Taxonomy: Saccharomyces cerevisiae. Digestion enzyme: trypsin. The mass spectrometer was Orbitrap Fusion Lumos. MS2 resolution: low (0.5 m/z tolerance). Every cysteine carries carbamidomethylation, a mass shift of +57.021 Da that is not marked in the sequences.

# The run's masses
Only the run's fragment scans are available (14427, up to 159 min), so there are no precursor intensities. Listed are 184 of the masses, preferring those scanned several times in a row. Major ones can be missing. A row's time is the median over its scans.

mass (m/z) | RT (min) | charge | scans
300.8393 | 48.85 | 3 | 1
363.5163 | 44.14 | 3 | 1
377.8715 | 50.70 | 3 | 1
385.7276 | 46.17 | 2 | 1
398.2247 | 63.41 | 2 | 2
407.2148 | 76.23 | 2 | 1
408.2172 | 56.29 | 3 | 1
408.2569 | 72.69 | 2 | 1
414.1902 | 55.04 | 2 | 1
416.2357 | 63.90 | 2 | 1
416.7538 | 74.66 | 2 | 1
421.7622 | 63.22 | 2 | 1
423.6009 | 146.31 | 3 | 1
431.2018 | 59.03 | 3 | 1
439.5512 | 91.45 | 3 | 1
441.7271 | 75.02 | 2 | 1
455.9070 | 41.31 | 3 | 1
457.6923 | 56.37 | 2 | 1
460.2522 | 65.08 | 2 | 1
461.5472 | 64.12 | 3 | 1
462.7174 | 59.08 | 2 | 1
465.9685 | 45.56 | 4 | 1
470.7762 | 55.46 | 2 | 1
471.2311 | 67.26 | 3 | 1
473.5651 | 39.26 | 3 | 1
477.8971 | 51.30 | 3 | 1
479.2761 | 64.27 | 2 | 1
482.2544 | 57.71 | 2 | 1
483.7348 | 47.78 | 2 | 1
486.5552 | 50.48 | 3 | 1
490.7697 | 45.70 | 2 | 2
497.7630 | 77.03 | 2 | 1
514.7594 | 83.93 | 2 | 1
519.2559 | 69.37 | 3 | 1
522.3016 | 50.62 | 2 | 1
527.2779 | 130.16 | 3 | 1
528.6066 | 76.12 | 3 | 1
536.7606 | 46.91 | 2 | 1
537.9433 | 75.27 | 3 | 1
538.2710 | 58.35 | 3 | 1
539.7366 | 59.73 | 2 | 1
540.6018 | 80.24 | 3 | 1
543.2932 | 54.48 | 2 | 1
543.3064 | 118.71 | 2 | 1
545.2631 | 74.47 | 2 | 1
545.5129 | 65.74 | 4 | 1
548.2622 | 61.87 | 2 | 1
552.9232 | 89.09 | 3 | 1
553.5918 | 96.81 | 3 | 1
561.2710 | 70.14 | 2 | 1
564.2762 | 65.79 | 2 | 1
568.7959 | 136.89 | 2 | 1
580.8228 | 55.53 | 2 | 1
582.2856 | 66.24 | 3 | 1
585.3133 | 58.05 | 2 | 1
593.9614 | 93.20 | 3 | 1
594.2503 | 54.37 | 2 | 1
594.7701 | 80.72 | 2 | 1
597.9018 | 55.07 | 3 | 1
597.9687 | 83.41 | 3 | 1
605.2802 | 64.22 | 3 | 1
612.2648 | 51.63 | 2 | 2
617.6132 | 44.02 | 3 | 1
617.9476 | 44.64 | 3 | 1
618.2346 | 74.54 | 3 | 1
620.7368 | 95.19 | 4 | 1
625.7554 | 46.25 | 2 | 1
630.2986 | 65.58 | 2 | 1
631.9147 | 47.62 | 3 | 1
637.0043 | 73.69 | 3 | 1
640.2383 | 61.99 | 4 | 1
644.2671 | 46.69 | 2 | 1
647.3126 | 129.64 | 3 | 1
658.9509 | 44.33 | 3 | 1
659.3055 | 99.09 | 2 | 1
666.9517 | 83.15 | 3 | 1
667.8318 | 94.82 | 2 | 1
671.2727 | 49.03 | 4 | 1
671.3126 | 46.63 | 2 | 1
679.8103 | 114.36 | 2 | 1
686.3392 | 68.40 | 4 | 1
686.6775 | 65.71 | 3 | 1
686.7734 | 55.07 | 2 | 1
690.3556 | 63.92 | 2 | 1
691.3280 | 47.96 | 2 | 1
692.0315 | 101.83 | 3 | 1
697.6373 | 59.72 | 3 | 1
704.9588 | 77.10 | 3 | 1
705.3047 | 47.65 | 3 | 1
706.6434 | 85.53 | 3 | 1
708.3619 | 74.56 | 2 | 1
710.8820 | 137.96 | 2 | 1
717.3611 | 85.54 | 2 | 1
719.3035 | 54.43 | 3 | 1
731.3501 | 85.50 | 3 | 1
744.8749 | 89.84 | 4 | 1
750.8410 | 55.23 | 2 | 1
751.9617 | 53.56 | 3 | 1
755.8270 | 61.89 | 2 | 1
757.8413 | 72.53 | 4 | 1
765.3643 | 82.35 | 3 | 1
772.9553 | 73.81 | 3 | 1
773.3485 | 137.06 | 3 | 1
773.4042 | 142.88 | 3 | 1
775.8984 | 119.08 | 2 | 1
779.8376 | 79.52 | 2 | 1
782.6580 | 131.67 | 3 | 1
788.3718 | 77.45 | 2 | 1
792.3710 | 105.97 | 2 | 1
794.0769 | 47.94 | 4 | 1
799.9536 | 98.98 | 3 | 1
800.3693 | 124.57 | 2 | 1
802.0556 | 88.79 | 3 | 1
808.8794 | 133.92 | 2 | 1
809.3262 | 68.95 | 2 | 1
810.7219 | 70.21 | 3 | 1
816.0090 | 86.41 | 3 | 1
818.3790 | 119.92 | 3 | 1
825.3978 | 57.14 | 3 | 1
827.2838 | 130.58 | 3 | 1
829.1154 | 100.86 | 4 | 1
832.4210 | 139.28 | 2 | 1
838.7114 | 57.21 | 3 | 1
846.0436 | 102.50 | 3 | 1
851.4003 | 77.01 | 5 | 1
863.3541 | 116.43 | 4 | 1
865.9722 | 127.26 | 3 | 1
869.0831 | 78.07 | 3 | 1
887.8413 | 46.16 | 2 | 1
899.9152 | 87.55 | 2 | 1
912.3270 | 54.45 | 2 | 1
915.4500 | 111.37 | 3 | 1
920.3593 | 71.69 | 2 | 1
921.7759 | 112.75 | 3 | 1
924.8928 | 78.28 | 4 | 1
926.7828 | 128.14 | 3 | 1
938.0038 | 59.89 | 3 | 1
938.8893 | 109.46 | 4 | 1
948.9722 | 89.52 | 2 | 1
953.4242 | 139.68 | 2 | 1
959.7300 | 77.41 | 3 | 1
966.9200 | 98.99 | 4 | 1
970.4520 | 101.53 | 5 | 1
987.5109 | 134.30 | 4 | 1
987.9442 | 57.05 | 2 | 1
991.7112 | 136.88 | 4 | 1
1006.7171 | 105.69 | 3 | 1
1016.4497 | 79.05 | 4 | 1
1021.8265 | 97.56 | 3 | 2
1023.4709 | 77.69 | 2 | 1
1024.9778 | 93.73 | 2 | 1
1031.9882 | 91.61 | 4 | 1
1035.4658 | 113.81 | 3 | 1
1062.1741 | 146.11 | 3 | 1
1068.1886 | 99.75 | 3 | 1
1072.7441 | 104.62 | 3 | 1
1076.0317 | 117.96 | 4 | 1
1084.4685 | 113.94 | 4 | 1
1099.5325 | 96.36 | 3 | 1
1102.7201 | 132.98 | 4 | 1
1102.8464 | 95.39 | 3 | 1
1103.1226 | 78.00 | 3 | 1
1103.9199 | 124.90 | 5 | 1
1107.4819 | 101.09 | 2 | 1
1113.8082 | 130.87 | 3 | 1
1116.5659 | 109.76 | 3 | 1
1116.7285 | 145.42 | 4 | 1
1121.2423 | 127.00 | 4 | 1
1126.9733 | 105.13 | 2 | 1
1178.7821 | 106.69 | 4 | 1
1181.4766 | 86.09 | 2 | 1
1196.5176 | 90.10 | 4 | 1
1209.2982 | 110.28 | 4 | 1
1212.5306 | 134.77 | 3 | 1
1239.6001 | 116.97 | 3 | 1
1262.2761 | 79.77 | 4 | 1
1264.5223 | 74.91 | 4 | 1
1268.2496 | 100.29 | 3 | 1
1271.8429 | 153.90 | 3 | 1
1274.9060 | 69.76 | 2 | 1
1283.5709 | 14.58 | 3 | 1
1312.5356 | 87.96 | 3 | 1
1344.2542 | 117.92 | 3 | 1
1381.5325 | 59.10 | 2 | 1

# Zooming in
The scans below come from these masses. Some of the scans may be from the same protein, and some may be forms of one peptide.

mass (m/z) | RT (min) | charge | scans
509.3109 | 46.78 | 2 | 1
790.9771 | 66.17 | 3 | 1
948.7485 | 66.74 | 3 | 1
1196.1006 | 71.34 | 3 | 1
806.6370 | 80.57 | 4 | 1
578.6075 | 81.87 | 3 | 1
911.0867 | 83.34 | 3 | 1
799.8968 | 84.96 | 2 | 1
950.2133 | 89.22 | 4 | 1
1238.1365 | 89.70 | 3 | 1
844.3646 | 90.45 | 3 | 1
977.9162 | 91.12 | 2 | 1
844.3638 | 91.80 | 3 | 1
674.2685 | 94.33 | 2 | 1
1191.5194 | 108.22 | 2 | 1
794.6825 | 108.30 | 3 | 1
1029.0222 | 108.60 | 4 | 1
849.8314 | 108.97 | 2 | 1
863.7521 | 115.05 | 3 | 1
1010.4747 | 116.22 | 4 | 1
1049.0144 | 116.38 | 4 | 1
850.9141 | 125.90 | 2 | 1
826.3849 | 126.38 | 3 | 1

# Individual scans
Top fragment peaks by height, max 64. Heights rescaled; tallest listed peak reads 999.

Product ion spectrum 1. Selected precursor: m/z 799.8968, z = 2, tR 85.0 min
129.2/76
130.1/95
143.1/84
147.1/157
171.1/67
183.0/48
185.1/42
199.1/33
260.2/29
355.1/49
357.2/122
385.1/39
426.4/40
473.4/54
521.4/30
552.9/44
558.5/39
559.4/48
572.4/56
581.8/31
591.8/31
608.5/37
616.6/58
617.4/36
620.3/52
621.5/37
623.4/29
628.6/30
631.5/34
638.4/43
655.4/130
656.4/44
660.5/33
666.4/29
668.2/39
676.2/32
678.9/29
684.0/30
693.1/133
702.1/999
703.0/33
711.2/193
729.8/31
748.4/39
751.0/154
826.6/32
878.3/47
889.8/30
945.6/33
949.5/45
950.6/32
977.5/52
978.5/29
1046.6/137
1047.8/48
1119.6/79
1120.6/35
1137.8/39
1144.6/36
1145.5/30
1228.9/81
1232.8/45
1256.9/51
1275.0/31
Fragment ions:
y1 +K: 147.1
y2 +I: 260.2
y3 +P: 357.2
y5 +VS[Phospho]: 623.4
b2 +AV: 171.1
b4 +IT: 385.1
b6 +NR: 655.4
y1-H2O: 129.2
y1-NH3: 130.1
y4-H3PO4: 426.4
b6-NH3: 638.4
b9-H3PO4: 878.3
b10-H3PO4: 977.5
b11-H3PO4: 1144.6
a2: 143.1
parent-H3PO4 2+: 751.0
b6 iso1: 656.4
b10-H3PO4 iso1: 978.5
b11-H3PO4 iso1: 1145.5
First choice: AVITNRPGS[Phospho]VS[Phospho]PIK
How sure: 99%
From: Exocyst complex component SEC3 (SEC3, P33332)

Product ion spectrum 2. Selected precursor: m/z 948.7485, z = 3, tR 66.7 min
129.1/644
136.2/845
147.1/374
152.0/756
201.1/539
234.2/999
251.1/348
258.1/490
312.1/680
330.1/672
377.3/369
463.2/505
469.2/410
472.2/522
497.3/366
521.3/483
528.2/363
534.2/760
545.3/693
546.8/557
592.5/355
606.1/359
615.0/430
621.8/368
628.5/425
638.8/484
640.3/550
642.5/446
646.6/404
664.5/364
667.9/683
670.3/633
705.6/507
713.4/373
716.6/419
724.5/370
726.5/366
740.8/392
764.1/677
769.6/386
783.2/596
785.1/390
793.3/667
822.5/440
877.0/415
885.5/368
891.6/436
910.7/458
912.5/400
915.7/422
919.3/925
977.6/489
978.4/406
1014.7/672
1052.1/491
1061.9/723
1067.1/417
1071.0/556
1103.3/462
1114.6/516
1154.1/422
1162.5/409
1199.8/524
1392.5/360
Fragment ions:
y1 +K: 147.1
y2 +S: 234.2
y4 +ND: 463.2
y5 +A: 534.2
y11: 1162.5
y13 +DD: 1392.5
b2 +LS: 201.1
b3 +E: 330.1
b12 2+: 670.3
y1-H2O: 129.1
b3-H2O: 312.1
b8 or b17-H3PO4 2+: 885.5
parent-H3PO4 3+: 915.7
First choice: LSEEIKKGS[Phospho]GDDLDDGQEENAANDSK
How sure: 90%
Also possible: LS[Phospho]EEIKKGSGDDLDDGQEENAANDSK (prob. 5%)
From: DNA repair protein RAD1 (RAD1, P06777)

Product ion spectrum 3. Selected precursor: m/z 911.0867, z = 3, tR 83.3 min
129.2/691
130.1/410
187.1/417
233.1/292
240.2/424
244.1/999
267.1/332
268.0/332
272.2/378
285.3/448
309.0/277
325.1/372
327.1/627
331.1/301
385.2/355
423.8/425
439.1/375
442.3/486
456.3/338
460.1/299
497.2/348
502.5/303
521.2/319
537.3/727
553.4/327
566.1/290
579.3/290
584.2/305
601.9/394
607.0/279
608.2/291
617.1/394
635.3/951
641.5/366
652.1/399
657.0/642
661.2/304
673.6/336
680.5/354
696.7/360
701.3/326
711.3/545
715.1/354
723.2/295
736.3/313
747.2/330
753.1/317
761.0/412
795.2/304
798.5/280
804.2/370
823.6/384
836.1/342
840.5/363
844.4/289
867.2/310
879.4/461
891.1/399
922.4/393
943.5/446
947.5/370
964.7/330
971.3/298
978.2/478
Fragment ions: none
First choice: unidentified

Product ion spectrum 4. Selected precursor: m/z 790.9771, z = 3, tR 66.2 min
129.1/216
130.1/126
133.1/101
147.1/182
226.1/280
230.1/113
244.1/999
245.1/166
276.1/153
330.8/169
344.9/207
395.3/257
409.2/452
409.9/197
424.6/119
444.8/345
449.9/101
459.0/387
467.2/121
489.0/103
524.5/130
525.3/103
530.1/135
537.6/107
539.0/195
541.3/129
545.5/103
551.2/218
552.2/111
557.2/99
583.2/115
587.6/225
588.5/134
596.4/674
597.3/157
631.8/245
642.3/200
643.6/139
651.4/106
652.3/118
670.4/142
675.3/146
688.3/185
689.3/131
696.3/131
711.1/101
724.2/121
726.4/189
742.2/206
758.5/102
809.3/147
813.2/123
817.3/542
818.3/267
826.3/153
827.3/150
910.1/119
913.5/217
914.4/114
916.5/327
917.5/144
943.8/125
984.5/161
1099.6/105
Fragment ions:
y1 +K: 147.1
y2 +P: 244.1
y7: 827.3
b5: 551.2
b5 2+: 276.1
b6 +H: 688.3
b7 +E: 817.3
b7 2+: 409.2
b8 +V: 916.5
b8 2+: 459.0
b10 2+ +CD: 596.4
b11 2+ +A: 631.8
y2-H2O: 226.1
y5-H3PO4: 541.3
y6-H3PO4: 642.3
y7-H2O: 809.3
b12-H3PO4 3+: 444.8
a2 or y1-H2O: 129.1
parent-H3PO4 3+: 758.5
b7 iso1: 818.3
b8 iso1: 917.5
First choice: VGQHEHEVCDAS[Phospho]DSTDS[Phospho]IPK
How sure: 45%
Also possible: VGQHEHEVCDASDS[Phospho]TDS[Phospho]IPK (prob. 45%); VGQHEHEVCDASDST[Phospho]DS[Phospho]IPK (prob. 5%)
From: Trafficking protein particle complex III-specific subunit 85 (TRS85, P46944)

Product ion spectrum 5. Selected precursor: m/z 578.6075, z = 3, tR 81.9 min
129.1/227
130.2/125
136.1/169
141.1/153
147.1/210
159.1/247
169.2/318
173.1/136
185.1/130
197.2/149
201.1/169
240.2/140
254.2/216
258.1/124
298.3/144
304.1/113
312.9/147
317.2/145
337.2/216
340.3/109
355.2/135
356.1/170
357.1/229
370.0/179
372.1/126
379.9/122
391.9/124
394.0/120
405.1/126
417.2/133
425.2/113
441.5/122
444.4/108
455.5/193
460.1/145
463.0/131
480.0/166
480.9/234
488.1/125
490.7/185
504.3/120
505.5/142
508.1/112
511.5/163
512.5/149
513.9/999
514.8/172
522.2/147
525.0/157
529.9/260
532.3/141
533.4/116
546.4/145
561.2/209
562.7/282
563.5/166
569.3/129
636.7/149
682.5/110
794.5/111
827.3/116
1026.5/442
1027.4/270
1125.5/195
Fragment ions:
y1 +K: 147.1
y9 2+: 562.7
b2 +AS: 159.1
b6: 511.5
b15 2+: 794.5
y1-H2O: 129.1
y3-H3PO4: 317.2
y9-H3PO4: 1026.5
b2-H2O: 141.1
b3-H2O: 254.2
y9-H3PO4 2+ or y8 2+: 513.9
First choice: ASIAAPVPCSDLHS[Phospho]TK
How sure: 65%
Also possible: ASIAAPVPCSDLHST[Phospho]K (prob. 20%)
From: Uncharacterized transporter ESBP6 (ESBP6, P53918)

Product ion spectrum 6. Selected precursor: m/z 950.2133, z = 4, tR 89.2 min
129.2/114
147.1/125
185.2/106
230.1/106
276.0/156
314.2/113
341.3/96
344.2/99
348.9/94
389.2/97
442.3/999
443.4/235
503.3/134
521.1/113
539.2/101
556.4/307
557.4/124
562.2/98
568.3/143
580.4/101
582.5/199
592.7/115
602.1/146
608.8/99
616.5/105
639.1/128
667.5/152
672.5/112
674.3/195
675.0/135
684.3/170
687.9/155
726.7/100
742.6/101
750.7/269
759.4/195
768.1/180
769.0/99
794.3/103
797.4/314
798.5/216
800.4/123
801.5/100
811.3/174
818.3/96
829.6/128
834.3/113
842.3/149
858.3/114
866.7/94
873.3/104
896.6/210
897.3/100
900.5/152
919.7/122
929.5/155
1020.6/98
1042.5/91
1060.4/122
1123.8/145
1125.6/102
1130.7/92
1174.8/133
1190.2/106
Fragment ions:
y1 +K: 147.1
y4 +PPT: 442.3
y5 +N: 556.4
y7 +LQ: 797.4
y8 +V: 896.6
y10 +SF: 1130.7
b2 +KT: 230.1
b10 2+: 582.5
b11 2+ +L: 639.1
y1-H2O: 129.2
y6 or a6: 684.3
y4 iso1: 443.4
y5 iso1: 557.4
First choice: KTS[Phospho]NSNLNSHLASTPTTSTNQTTSNSFVLQNPPTK
How sure: 20%
Also possible: KTSNS[Phospho]NLNSHLASTPTTSTNQTTSNSFVLQNPPTK (prob. 15%); KTSNSNLNSHLAST[Phospho]PTTSTNQTTSNSFVLQNPPTK (prob. 15%); KTSNSNLNS[Phospho]HLASTPTTSTNQTTSNSFVLQNPPTK (prob. 10%)
From: Zinc-regulated protein 8 (ZRG8, P40021), if the peptide is right

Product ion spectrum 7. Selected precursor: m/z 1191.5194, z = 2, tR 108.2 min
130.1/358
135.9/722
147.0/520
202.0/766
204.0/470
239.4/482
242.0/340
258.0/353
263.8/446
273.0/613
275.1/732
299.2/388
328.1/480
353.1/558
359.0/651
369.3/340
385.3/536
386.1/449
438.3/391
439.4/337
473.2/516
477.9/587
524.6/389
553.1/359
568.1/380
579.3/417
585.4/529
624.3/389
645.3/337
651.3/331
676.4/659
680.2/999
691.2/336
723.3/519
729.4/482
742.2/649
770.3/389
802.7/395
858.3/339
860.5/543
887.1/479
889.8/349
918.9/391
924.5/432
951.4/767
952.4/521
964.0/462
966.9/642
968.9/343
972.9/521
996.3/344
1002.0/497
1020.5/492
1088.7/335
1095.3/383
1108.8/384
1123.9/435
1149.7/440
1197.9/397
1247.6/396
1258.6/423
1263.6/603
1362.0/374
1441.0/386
Fragment ions: none
First choice: unknown

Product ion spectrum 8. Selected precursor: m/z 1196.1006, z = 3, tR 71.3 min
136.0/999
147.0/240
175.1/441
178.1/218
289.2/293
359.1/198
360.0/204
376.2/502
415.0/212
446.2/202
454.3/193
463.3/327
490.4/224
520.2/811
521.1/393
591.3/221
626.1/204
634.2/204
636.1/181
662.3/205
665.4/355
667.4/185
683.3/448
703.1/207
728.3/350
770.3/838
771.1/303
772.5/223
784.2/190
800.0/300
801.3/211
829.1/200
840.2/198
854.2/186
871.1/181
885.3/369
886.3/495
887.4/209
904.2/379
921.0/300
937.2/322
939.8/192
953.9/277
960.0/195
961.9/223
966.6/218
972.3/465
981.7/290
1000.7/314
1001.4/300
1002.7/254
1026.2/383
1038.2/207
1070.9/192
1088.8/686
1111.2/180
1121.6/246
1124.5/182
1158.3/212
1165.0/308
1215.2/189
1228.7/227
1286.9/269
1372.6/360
Fragment ions: none
First choice: not identified

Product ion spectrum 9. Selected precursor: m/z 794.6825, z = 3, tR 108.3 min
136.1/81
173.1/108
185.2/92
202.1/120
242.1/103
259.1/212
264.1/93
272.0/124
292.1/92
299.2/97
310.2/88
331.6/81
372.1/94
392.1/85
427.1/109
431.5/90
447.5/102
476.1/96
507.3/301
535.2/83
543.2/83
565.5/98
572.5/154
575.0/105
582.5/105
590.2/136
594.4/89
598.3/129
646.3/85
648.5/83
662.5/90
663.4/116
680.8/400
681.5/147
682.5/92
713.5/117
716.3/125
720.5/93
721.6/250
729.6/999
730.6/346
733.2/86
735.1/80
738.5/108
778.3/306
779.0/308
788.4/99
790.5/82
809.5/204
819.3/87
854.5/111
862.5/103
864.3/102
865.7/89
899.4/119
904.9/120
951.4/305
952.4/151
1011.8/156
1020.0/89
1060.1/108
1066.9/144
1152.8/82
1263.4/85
Fragment ions:
y2 +PR: 272.0
y8: 854.5
y9 +P: 951.4
y12 2+ +DQS[Phospho]: 681.5
y14 2+ +PP: 778.3
b2 +NS: 202.1
b3 +G: 259.1
b4 +L: 372.1
b6 +QY: 663.4
b18 2+: 1011.8
y11-H3PO4 2+: 575.0
b3-NH3: 242.1
b6-NH3: 646.3
y14-H3PO4 2+ or y13 2+: 729.6
parent-H2O 3+: 788.4
Y immonium: 136.1
y9 iso1: 952.4
First choice: NSGLQYYPPDQS[Phospho]PSSSFSSPR as its M+1 isotope
How sure: 90%
Also possible: NSGLQYYPPDQSPSSSFSS[Phospho]PR as its M+1 isotope (prob. 5%)
From: GID complex subunit 1 (VID30, P53076)

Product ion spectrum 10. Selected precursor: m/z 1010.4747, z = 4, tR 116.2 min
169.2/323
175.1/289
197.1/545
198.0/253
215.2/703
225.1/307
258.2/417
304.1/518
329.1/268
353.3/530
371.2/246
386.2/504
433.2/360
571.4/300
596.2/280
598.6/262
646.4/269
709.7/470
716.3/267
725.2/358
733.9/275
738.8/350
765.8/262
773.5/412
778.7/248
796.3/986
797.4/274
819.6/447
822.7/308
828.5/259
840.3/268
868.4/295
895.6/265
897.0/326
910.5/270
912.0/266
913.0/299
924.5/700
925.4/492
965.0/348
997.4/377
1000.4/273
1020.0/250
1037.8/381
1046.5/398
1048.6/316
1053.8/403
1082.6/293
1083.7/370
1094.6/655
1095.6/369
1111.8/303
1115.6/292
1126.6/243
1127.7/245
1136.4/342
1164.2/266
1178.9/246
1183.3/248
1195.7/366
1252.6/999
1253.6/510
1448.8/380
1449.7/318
Fragment ions: none
First choice: no confident match

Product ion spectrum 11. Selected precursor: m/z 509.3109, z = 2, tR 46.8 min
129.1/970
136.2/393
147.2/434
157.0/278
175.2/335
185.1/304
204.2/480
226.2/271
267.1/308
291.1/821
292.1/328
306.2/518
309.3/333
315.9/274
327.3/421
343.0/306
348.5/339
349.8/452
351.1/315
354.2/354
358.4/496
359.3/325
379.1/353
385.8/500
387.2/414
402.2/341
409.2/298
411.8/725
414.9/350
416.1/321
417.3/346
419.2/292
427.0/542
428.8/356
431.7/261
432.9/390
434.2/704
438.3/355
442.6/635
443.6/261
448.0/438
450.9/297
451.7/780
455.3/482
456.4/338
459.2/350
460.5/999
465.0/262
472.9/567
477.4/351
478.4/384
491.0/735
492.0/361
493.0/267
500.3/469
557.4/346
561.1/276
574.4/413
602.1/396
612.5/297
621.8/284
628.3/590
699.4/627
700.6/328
Fragment ions:
y1 +K: 147.2
y2 +G: 204.2
y3 +S: 291.1
y6 +ALV: 574.4
a1 or y1-H2O: 129.1
parent-H2O 2+: 500.3
First choice: RVTSALVSGK
How sure: 98%
From: Probable mannosyltransferase KTR3 (KTR3, P38130)

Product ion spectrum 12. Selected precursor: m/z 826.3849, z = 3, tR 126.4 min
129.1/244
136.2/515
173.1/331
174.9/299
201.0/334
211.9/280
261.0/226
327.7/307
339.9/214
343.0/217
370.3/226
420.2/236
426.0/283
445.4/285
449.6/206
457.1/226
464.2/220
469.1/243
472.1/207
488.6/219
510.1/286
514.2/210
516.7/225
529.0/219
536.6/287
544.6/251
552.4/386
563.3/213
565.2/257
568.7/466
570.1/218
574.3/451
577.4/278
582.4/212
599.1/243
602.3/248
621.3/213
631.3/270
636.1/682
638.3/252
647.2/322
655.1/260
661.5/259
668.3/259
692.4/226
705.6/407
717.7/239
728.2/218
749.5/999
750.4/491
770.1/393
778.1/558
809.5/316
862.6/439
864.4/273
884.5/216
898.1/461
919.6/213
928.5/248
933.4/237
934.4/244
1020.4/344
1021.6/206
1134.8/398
Fragment ions:
y1 +R: 174.9
y5: 636.1
y6 +I: 749.5
y7 +I: 862.6
y8 +A: 933.4
y9 +S: 1020.4
b2 +TV: 201.0
a2: 173.1
Y immonium: 136.2
y6 iso1: 750.4
y9 iso1: 1021.6
First choice: TVQS[Phospho]PM[Oxidation]GAQPSYNSAIIENAFR
How sure: 90%
From: Mediator of RNA polymerase II transcription subunit 15 (GAL11, P19659)

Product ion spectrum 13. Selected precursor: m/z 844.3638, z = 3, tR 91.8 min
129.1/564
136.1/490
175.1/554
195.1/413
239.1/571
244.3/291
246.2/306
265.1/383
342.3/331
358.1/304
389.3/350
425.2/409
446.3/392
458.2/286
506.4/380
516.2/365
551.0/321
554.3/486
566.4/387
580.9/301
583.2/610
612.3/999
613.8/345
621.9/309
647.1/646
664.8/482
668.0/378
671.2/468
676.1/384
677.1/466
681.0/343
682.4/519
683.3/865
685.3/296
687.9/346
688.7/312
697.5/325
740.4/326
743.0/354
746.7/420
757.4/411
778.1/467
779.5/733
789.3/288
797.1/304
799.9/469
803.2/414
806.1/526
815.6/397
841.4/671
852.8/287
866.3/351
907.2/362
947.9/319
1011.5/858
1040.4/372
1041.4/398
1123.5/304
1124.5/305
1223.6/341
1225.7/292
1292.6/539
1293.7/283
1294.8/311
Fragment ions:
y1 +R: 175.1
y2 +A: 246.2
y4 +LS: 446.3
y7 +EEH: 841.4
y9 +GI: 1011.5
y13 2+: 746.7
b2 +HT: 239.1
b6: 683.3
b6 2+: 342.3
b9 +LED: 1040.4
b14 2+: 789.3
y12-H2O 3+: 458.2
b14-H3PO4 2+: 740.4
First choice: HTAEDELEDTPS[Phospho]DGIEEHLSAR
How sure: 60%
Also possible: HTAEDELEDT[Phospho]PSDGIEEHLSAR (prob. 35%)
From: Cold sensitive U2 snRNA suppressor 1 (CUS1, Q02554)

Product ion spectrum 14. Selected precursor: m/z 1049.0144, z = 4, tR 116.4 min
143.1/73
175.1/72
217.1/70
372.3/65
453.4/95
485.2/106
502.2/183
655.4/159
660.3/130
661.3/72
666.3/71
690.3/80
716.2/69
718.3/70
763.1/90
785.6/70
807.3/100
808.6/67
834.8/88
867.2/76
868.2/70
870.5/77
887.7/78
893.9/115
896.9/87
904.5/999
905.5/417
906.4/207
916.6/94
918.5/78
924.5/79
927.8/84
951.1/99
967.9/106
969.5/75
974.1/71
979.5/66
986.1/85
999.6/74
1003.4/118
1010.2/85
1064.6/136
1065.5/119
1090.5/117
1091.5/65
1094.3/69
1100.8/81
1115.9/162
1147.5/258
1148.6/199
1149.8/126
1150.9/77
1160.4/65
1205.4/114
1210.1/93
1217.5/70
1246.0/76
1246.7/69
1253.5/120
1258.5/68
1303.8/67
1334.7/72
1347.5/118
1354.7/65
Fragment ions:
y1 +R: 175.1
y4 +PTE: 502.2
y6 +SA: 660.3
y7 +F: 807.3
y8 +P: 904.5
y9 +V: 1003.4
y10 +S: 1090.5
y11 +G: 1147.5
y25 2+: 1347.5
b6: 655.4
y4-NH3: 485.2
b13-H2O: 1354.7
b15-H3PO4 2+: 785.6
a2: 143.1
y6 iso1: 661.3
y8 iso1: 905.5
y10 iso1: 1091.5
y11 iso1: 1148.6
First choice: AVITNRPGSVS[Phospho]PIKS[Phospho]PTSNFTTNTTQSVGSVPFSAPTER
How sure: 35%
Also possible: AVITNRPGS[Phospho]VSPIKS[Phospho]PTSNFTTNTTQSVGSVPFSAPTER (prob. 5%); AVITNRPGSVS[Phospho]PIKSPTS[Phospho]NFTTNTTQSVGSVPFSAPTER (prob. 5%)
From: Exocyst complex component SEC3 (SEC3, P33332), if the peptide is right

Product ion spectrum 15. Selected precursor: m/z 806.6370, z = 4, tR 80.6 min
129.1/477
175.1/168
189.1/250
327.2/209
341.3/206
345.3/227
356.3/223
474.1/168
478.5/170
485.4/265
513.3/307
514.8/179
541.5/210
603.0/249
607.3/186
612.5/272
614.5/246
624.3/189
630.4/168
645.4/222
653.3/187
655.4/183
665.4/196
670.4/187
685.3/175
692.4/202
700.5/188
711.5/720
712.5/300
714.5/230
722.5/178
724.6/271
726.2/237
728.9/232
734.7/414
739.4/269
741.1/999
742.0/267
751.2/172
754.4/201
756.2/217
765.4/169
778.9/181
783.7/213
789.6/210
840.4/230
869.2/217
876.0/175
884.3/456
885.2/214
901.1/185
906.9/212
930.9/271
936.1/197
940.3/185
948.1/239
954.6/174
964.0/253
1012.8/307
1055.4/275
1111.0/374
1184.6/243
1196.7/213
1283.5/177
Fragment ions:
y1 +R: 175.1
y4 +KPI: 513.3
y5 +T: 614.5
y6 +P: 711.5
y6 2+: 356.3
y7 +E: 840.4
y8 +N: 954.6
y10 +ET: 1184.6
y14 2+: 778.9
y16 2+ +PI: 884.3
y17 2+ +K: 948.1
y20 2+ +PVE: 1111.0
y20 3+: 741.1
b2 +TS: 189.1
b17-H2O 2+: 876.0
y18 2+ or y28 3+: 1012.8
y6 iso1: 712.5
First choice: TSNSDGSSTS[Phospho]PVEKPITGDVETNEPTKPIR
How sure: 40%
Also possible: TSNS[Phospho]DGSSTSPVEKPITGDVETNEPTKPIR (prob. 20%); TSNSDGS[Phospho]STSPVEKPITGDVETNEPTKPIR (prob. 15%); TSNSDGSS[Phospho]TSPVEKPITGDVETNEPTKPIR (prob. 15%)
From: Arginine metabolism regulation protein I (ARG80, P07249)

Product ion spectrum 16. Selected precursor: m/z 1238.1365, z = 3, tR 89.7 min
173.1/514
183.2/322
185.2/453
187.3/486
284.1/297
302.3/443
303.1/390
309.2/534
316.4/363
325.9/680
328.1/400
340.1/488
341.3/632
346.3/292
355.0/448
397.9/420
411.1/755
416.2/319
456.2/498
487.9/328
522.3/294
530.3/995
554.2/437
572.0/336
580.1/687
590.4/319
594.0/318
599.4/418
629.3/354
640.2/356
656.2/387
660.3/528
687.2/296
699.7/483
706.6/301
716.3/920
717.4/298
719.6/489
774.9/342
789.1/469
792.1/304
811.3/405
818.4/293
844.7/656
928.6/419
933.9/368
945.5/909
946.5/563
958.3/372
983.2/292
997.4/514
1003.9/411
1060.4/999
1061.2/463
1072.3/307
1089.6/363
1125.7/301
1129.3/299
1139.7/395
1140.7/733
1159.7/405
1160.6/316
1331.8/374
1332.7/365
Fragment ions:
y3 +LRK: 416.2
y4 +N: 530.3
y5 +W: 716.3
y6 +Q: 844.7
y7 +T: 945.5
y9 +VD: 1159.7
y11 +GD: 1331.8
a2: 173.1
y8 or b20-H2O 2+: 1060.4
y5 iso1: 717.4
y7 iso1: 946.5
y9 iso1: 1160.6
y11 iso1: 1332.7
First choice: EAGNGEDADDNEDDDDDDDDEDGDVDTQWNLRK
How sure: 90%
From: Importin subunit beta-2 (KAP104, P38217)

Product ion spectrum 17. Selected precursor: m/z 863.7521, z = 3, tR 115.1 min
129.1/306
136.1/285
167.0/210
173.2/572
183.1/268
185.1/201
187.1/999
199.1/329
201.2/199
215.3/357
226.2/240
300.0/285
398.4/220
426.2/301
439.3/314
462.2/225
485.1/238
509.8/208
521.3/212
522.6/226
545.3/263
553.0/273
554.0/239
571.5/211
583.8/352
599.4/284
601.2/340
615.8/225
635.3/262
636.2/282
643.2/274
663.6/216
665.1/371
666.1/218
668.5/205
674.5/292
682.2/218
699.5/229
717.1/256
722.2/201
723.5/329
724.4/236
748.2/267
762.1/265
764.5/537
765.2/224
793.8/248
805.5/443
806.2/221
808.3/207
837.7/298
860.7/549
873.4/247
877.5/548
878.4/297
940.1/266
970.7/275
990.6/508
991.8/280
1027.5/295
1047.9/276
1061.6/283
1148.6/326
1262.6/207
Fragment ions:
y4: 521.3
y5 +N: 635.3
y6 +E: 764.5
y7 +I: 877.5
y7 2+: 439.3
y8 +I: 990.6
y9 +A: 1061.6
y10 +S: 1148.6
y11 +N: 1262.6
y14 2+ +PSY: 805.5
y19 2+: 1047.9
b2 +TV: 201.2
y1-H2O: 129.1
b2-H2O: 183.1
b4-H3PO4: 398.4
b16-H3PO4 2+: 808.3
a2: 173.2
Y immonium: 136.1
y7 iso1: 878.4
y8 iso1: 991.8
First choice: TVQS[Phospho]PMGAQPSYNSAIIENAFRK
How sure: 95%
From: Mediator of RNA polymerase II transcription subunit 15 (GAL11, P19659)

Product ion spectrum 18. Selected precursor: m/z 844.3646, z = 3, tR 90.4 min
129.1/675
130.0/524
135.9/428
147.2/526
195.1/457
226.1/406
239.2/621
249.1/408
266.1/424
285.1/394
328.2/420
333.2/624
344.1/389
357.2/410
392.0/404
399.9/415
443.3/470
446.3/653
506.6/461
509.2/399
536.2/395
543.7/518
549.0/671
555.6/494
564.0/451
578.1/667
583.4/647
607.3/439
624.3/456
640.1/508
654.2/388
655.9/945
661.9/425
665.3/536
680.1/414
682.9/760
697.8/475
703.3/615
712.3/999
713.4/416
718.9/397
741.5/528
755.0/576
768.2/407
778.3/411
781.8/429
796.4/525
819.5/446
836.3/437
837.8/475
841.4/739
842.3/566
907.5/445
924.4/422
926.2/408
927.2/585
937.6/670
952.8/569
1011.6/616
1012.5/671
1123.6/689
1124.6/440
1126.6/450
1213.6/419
Fragment ions:
y3 +SAR: 333.2
y4 +L: 446.3
y5 +H: 583.4
y7 +EE: 841.4
y9 +GI: 1011.6
y10 +D: 1126.6
y11 +S: 1213.6
y11 2+: 607.3
y12 2+ +P: 655.9
b2 +HT: 239.2
b7: 796.4
b12 2+: 703.3
y6 or b13-H3PO4 2+: 712.3
First choice: HTAEDELEDT[Phospho]PSDGIEEHLSAR
How sure: 95%
From: Cold sensitive U2 snRNA suppressor 1 (CUS1, Q02554)

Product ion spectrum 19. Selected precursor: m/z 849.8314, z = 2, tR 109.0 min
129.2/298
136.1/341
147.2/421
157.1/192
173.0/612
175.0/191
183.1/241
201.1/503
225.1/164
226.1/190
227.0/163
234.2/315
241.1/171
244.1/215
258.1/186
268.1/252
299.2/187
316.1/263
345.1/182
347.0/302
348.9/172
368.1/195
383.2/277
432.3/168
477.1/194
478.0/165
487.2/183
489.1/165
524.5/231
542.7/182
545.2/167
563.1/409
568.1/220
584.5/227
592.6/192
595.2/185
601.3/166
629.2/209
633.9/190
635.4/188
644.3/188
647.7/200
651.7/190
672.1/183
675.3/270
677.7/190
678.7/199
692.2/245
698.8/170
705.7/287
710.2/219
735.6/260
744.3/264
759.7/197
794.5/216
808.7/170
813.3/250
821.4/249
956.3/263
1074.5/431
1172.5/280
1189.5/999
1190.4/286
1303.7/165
Fragment ions:
y1 +K: 147.2
y2 +S: 234.2
y3 +L: 347.0
y5 +SE: 563.1
y6 +E: 692.2
y7 +E: 821.4
b2 +IS: 201.1
y1-H2O: 129.2
y5-H2O: 545.2
y6-NH3: 675.3
y10-H3PO4: 1172.5
b2-H2O: 183.1
a2: 173.0
First choice: ISIDS[Phospho]S[Phospho]DEESELSK
How sure: 85%
Also possible: IS[Phospho]IDS[Phospho]SDEESELSK (prob. 5%); IS[Phospho]IDSS[Phospho]DEESELSK (prob. 5%)
From: Pumilio homology domain family member 6 (PUF6, Q04373)

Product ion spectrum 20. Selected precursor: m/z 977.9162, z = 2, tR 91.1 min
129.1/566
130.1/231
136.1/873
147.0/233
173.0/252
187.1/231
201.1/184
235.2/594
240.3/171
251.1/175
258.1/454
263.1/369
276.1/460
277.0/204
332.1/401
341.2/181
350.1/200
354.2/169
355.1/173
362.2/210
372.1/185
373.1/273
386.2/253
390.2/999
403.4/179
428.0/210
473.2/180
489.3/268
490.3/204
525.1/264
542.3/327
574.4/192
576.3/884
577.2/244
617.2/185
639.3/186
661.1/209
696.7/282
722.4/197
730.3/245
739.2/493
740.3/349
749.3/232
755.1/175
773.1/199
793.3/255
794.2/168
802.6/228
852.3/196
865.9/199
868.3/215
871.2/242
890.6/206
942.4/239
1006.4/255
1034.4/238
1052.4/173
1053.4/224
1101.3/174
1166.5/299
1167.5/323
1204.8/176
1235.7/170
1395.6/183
Fragment ions:
y1 +K: 147.0
y2 +E: 276.1
y3 +N: 390.2
y4 +V: 489.3
y5 +S: 576.3
y6 +Y: 739.2
y7 +E: 868.3
b2 +VY: 263.1
b3 +S: 350.1
y1-H2O: 129.1
y2-H2O: 258.1
y3-H2O: 372.1
y3-NH3: 373.1
y6-NH3: 722.4
y9-H3PO4: 1052.4
y10-H3PO4: 1166.5
b3-H2O: 332.1
a2: 235.2
Y immonium: 136.1
First choice: VYSLNNNS[Phospho]DEYSVNEK
How sure: 85%
Also possible: VYS[Phospho]LNNNSDEYSVNEK (prob. 15%)
From: Zinc-regulated protein 8 (ZRG8, P40021)

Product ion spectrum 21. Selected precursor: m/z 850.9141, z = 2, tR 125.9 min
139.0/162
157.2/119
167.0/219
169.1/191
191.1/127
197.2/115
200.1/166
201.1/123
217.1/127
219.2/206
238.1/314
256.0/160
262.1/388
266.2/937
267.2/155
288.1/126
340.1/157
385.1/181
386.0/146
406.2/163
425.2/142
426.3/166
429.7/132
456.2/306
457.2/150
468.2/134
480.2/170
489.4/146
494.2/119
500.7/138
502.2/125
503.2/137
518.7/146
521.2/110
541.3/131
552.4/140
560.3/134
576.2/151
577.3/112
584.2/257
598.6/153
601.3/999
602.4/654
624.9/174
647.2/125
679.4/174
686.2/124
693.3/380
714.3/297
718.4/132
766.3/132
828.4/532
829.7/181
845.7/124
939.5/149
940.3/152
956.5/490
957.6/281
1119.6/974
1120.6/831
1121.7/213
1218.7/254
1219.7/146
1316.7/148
Fragment ions:
y2 +SR: 262.1
y5 +PLE: 601.3
y6 +I: 714.3
y7 +N: 828.4
y8 +Q: 956.5
y9 +Y: 1119.6
y9 2+: 560.3
y10 +V: 1218.7
b2 +AF: 219.2
y8-NH3: 939.5
y13-H3PO4 2+: 766.3
b3-H3PO4: 288.1
b4-H3PO4: 385.1
a2: 191.1
y8 iso1: 957.6
y9 iso1: 1120.6
y10 iso1: 1219.7
First choice: AFS[Phospho]PVYQNIPLESR
How sure: 99%
From: Topoisomerase I damage affected protein 11 (TDA11, P38854)

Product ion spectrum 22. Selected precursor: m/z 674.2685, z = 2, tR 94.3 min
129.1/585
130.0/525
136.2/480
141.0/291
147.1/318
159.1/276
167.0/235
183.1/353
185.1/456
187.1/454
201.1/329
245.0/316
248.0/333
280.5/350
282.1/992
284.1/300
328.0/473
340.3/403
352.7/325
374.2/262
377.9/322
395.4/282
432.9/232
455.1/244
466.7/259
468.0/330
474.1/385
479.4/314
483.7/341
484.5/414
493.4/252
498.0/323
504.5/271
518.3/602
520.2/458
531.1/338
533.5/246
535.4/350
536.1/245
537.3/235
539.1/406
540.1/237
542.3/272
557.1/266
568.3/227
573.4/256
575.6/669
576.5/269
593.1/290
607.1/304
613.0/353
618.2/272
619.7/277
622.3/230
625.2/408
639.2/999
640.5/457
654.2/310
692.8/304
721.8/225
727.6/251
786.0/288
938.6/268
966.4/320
Fragment ions:
y1 +K: 147.1
y2 +T: 248.0
y3 +M[Oxidation]: 395.4
y4 +F: 542.3
y5 +P: 639.2
y6 2+ +D: 377.9
y8 +PD: 966.4
y8 2+: 483.7
y1-H2O: 129.1
y5-NH3: 622.3
b3-H3PO4: 284.1
a2: 187.1
parent-H3PO4 2+: 625.2
First choice: VDS[Phospho]PDDPFM[Oxidation]TK
How sure: 99%
From: Mediator of RNA polymerase II transcription subunit 15 (GAL11, P19659)

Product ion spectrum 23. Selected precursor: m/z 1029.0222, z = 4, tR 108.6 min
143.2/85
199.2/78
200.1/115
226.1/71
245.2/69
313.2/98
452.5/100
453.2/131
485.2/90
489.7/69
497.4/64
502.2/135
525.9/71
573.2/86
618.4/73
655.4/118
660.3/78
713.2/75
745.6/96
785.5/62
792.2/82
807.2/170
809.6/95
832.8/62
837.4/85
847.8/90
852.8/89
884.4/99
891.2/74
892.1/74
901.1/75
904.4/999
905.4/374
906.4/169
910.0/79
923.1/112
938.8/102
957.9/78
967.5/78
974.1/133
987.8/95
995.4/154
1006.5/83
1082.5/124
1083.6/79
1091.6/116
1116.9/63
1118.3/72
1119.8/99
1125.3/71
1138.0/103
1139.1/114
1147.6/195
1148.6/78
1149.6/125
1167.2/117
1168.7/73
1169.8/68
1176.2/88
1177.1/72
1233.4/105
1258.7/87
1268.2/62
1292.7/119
Fragment ions:
y4: 502.2
y5 +A: 573.2
y6 +S: 660.3
y8 +PF: 904.4
y11 +GSV: 1147.6
b6: 655.4
b10: 995.4
b11 +S: 1082.5
b13 +PI: 1292.7
b21 2+: 1118.3
b22 2+ +T: 1168.7
y4-NH3: 485.2
b15-H3PO4 2+: 745.6
b22-H3PO4 2+: 1119.8
a2: 143.2
y8 iso1: 905.4
b11 iso1: 1083.6
y11 iso1: 1148.6
First choice: AVITNRPGSVSPIKS[Phospho]PTSNFTTNTTQSVGSVPFSAPTER
How sure: 60%
Also possible: AVITNRPGSVSPIKSPTS[Phospho]NFTTNTTQSVGSVPFSAPTER (prob. 10%); AVITNRPGSVSPIKSPT[Phospho]SNFTTNTTQSVGSVPFSAPTER (prob. 5%)
From: Exocyst complex component SEC3 (SEC3, P33332), if the peptide is right

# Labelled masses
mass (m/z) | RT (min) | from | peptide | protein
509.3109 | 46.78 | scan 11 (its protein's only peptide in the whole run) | RVTSALVSGK | KTR3 (rests on one peptide)
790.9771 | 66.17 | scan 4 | VGQHEHEVCDAS[Phospho]DSTDS[Phospho]IPK (site uncertain) | TRS85
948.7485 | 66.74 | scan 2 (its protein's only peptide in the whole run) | LSEEIKKGS[Phospho]GDDLDDGQEENAANDSK (site uncertain) | RAD1 (rests on one peptide)
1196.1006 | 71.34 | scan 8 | unassigned | -
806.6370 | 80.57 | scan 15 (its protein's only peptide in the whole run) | TSNSDGSSTS[Phospho]PVEKPITGDVETNEPTKPIR (site uncertain) | ARG80 (rests on one peptide)
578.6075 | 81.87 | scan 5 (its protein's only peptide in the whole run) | ASIAAPVPCSDLHS[Phospho]TK (site uncertain) | ESBP6 (rests on one peptide)
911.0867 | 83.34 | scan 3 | unassigned | -
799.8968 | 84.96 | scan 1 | AVITNRPGS[Phospho]VS[Phospho]PIK | SEC3
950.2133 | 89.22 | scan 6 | KTS[Phospho]NSNLNSHLASTPTTSTNQTTSNSFVLQNPPTK (only a guess) | ZRG8, if the peptide is right
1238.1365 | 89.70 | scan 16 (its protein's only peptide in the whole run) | EAGNGEDADDNEDDDDDDDDEDGDVDTQWNLRK | KAP104 (rests on one peptide)
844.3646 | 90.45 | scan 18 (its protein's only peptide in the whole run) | HTAEDELEDT[Phospho]PSDGIEEHLSAR | CUS1 (rests on one peptide)
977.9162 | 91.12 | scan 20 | VYSLNNNS[Phospho]DEYSVNEK (site uncertain) | ZRG8
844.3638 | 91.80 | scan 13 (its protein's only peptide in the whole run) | HTAEDELEDTPS[Phospho]DGIEEHLSAR (site uncertain) | CUS1 (rests on one peptide)
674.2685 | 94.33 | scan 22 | VDS[Phospho]PDDPFM[Oxidation]TK | GAL11
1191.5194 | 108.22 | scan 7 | unassigned | -
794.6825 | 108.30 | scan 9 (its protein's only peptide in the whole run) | NSGLQYYPPDQS[Phospho]PSSSFSSPR as its M+1 isotope (site uncertain) | VID30 (rests on one peptide)
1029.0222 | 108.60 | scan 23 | AVITNRPGSVSPIKS[Phospho]PTSNFTTNTTQSVGSVPFSAPTER (uncertain) | SEC3, if the peptide is right
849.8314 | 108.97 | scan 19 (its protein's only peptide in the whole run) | ISIDS[Phospho]S[Phospho]DEESELSK (site uncertain) | PUF6 (rests on one peptide)
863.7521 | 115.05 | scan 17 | TVQS[Phospho]PMGAQPSYNSAIIENAFRK | GAL11
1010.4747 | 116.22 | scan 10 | unassigned | -
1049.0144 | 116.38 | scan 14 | AVITNRPGSVS[Phospho]PIKS[Phospho]PTSNFTTNTTQSVGSVPFSAPTER (only a guess) | SEC3, if the peptide is right
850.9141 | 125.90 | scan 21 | AFS[Phospho]PVYQNIPLESR | TDA11
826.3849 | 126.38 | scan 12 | TVQS[Phospho]PM[Oxidation]GAQPSYNSAIIENAFR | GAL11

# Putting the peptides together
- Scans 12, 17 and 22: 3 peptides of Mediator of RNA polymerase II transcription subunit 15 (GAL11, P19659). These scans cover residues 828-850 and 1032-1042 of its 1081 residues.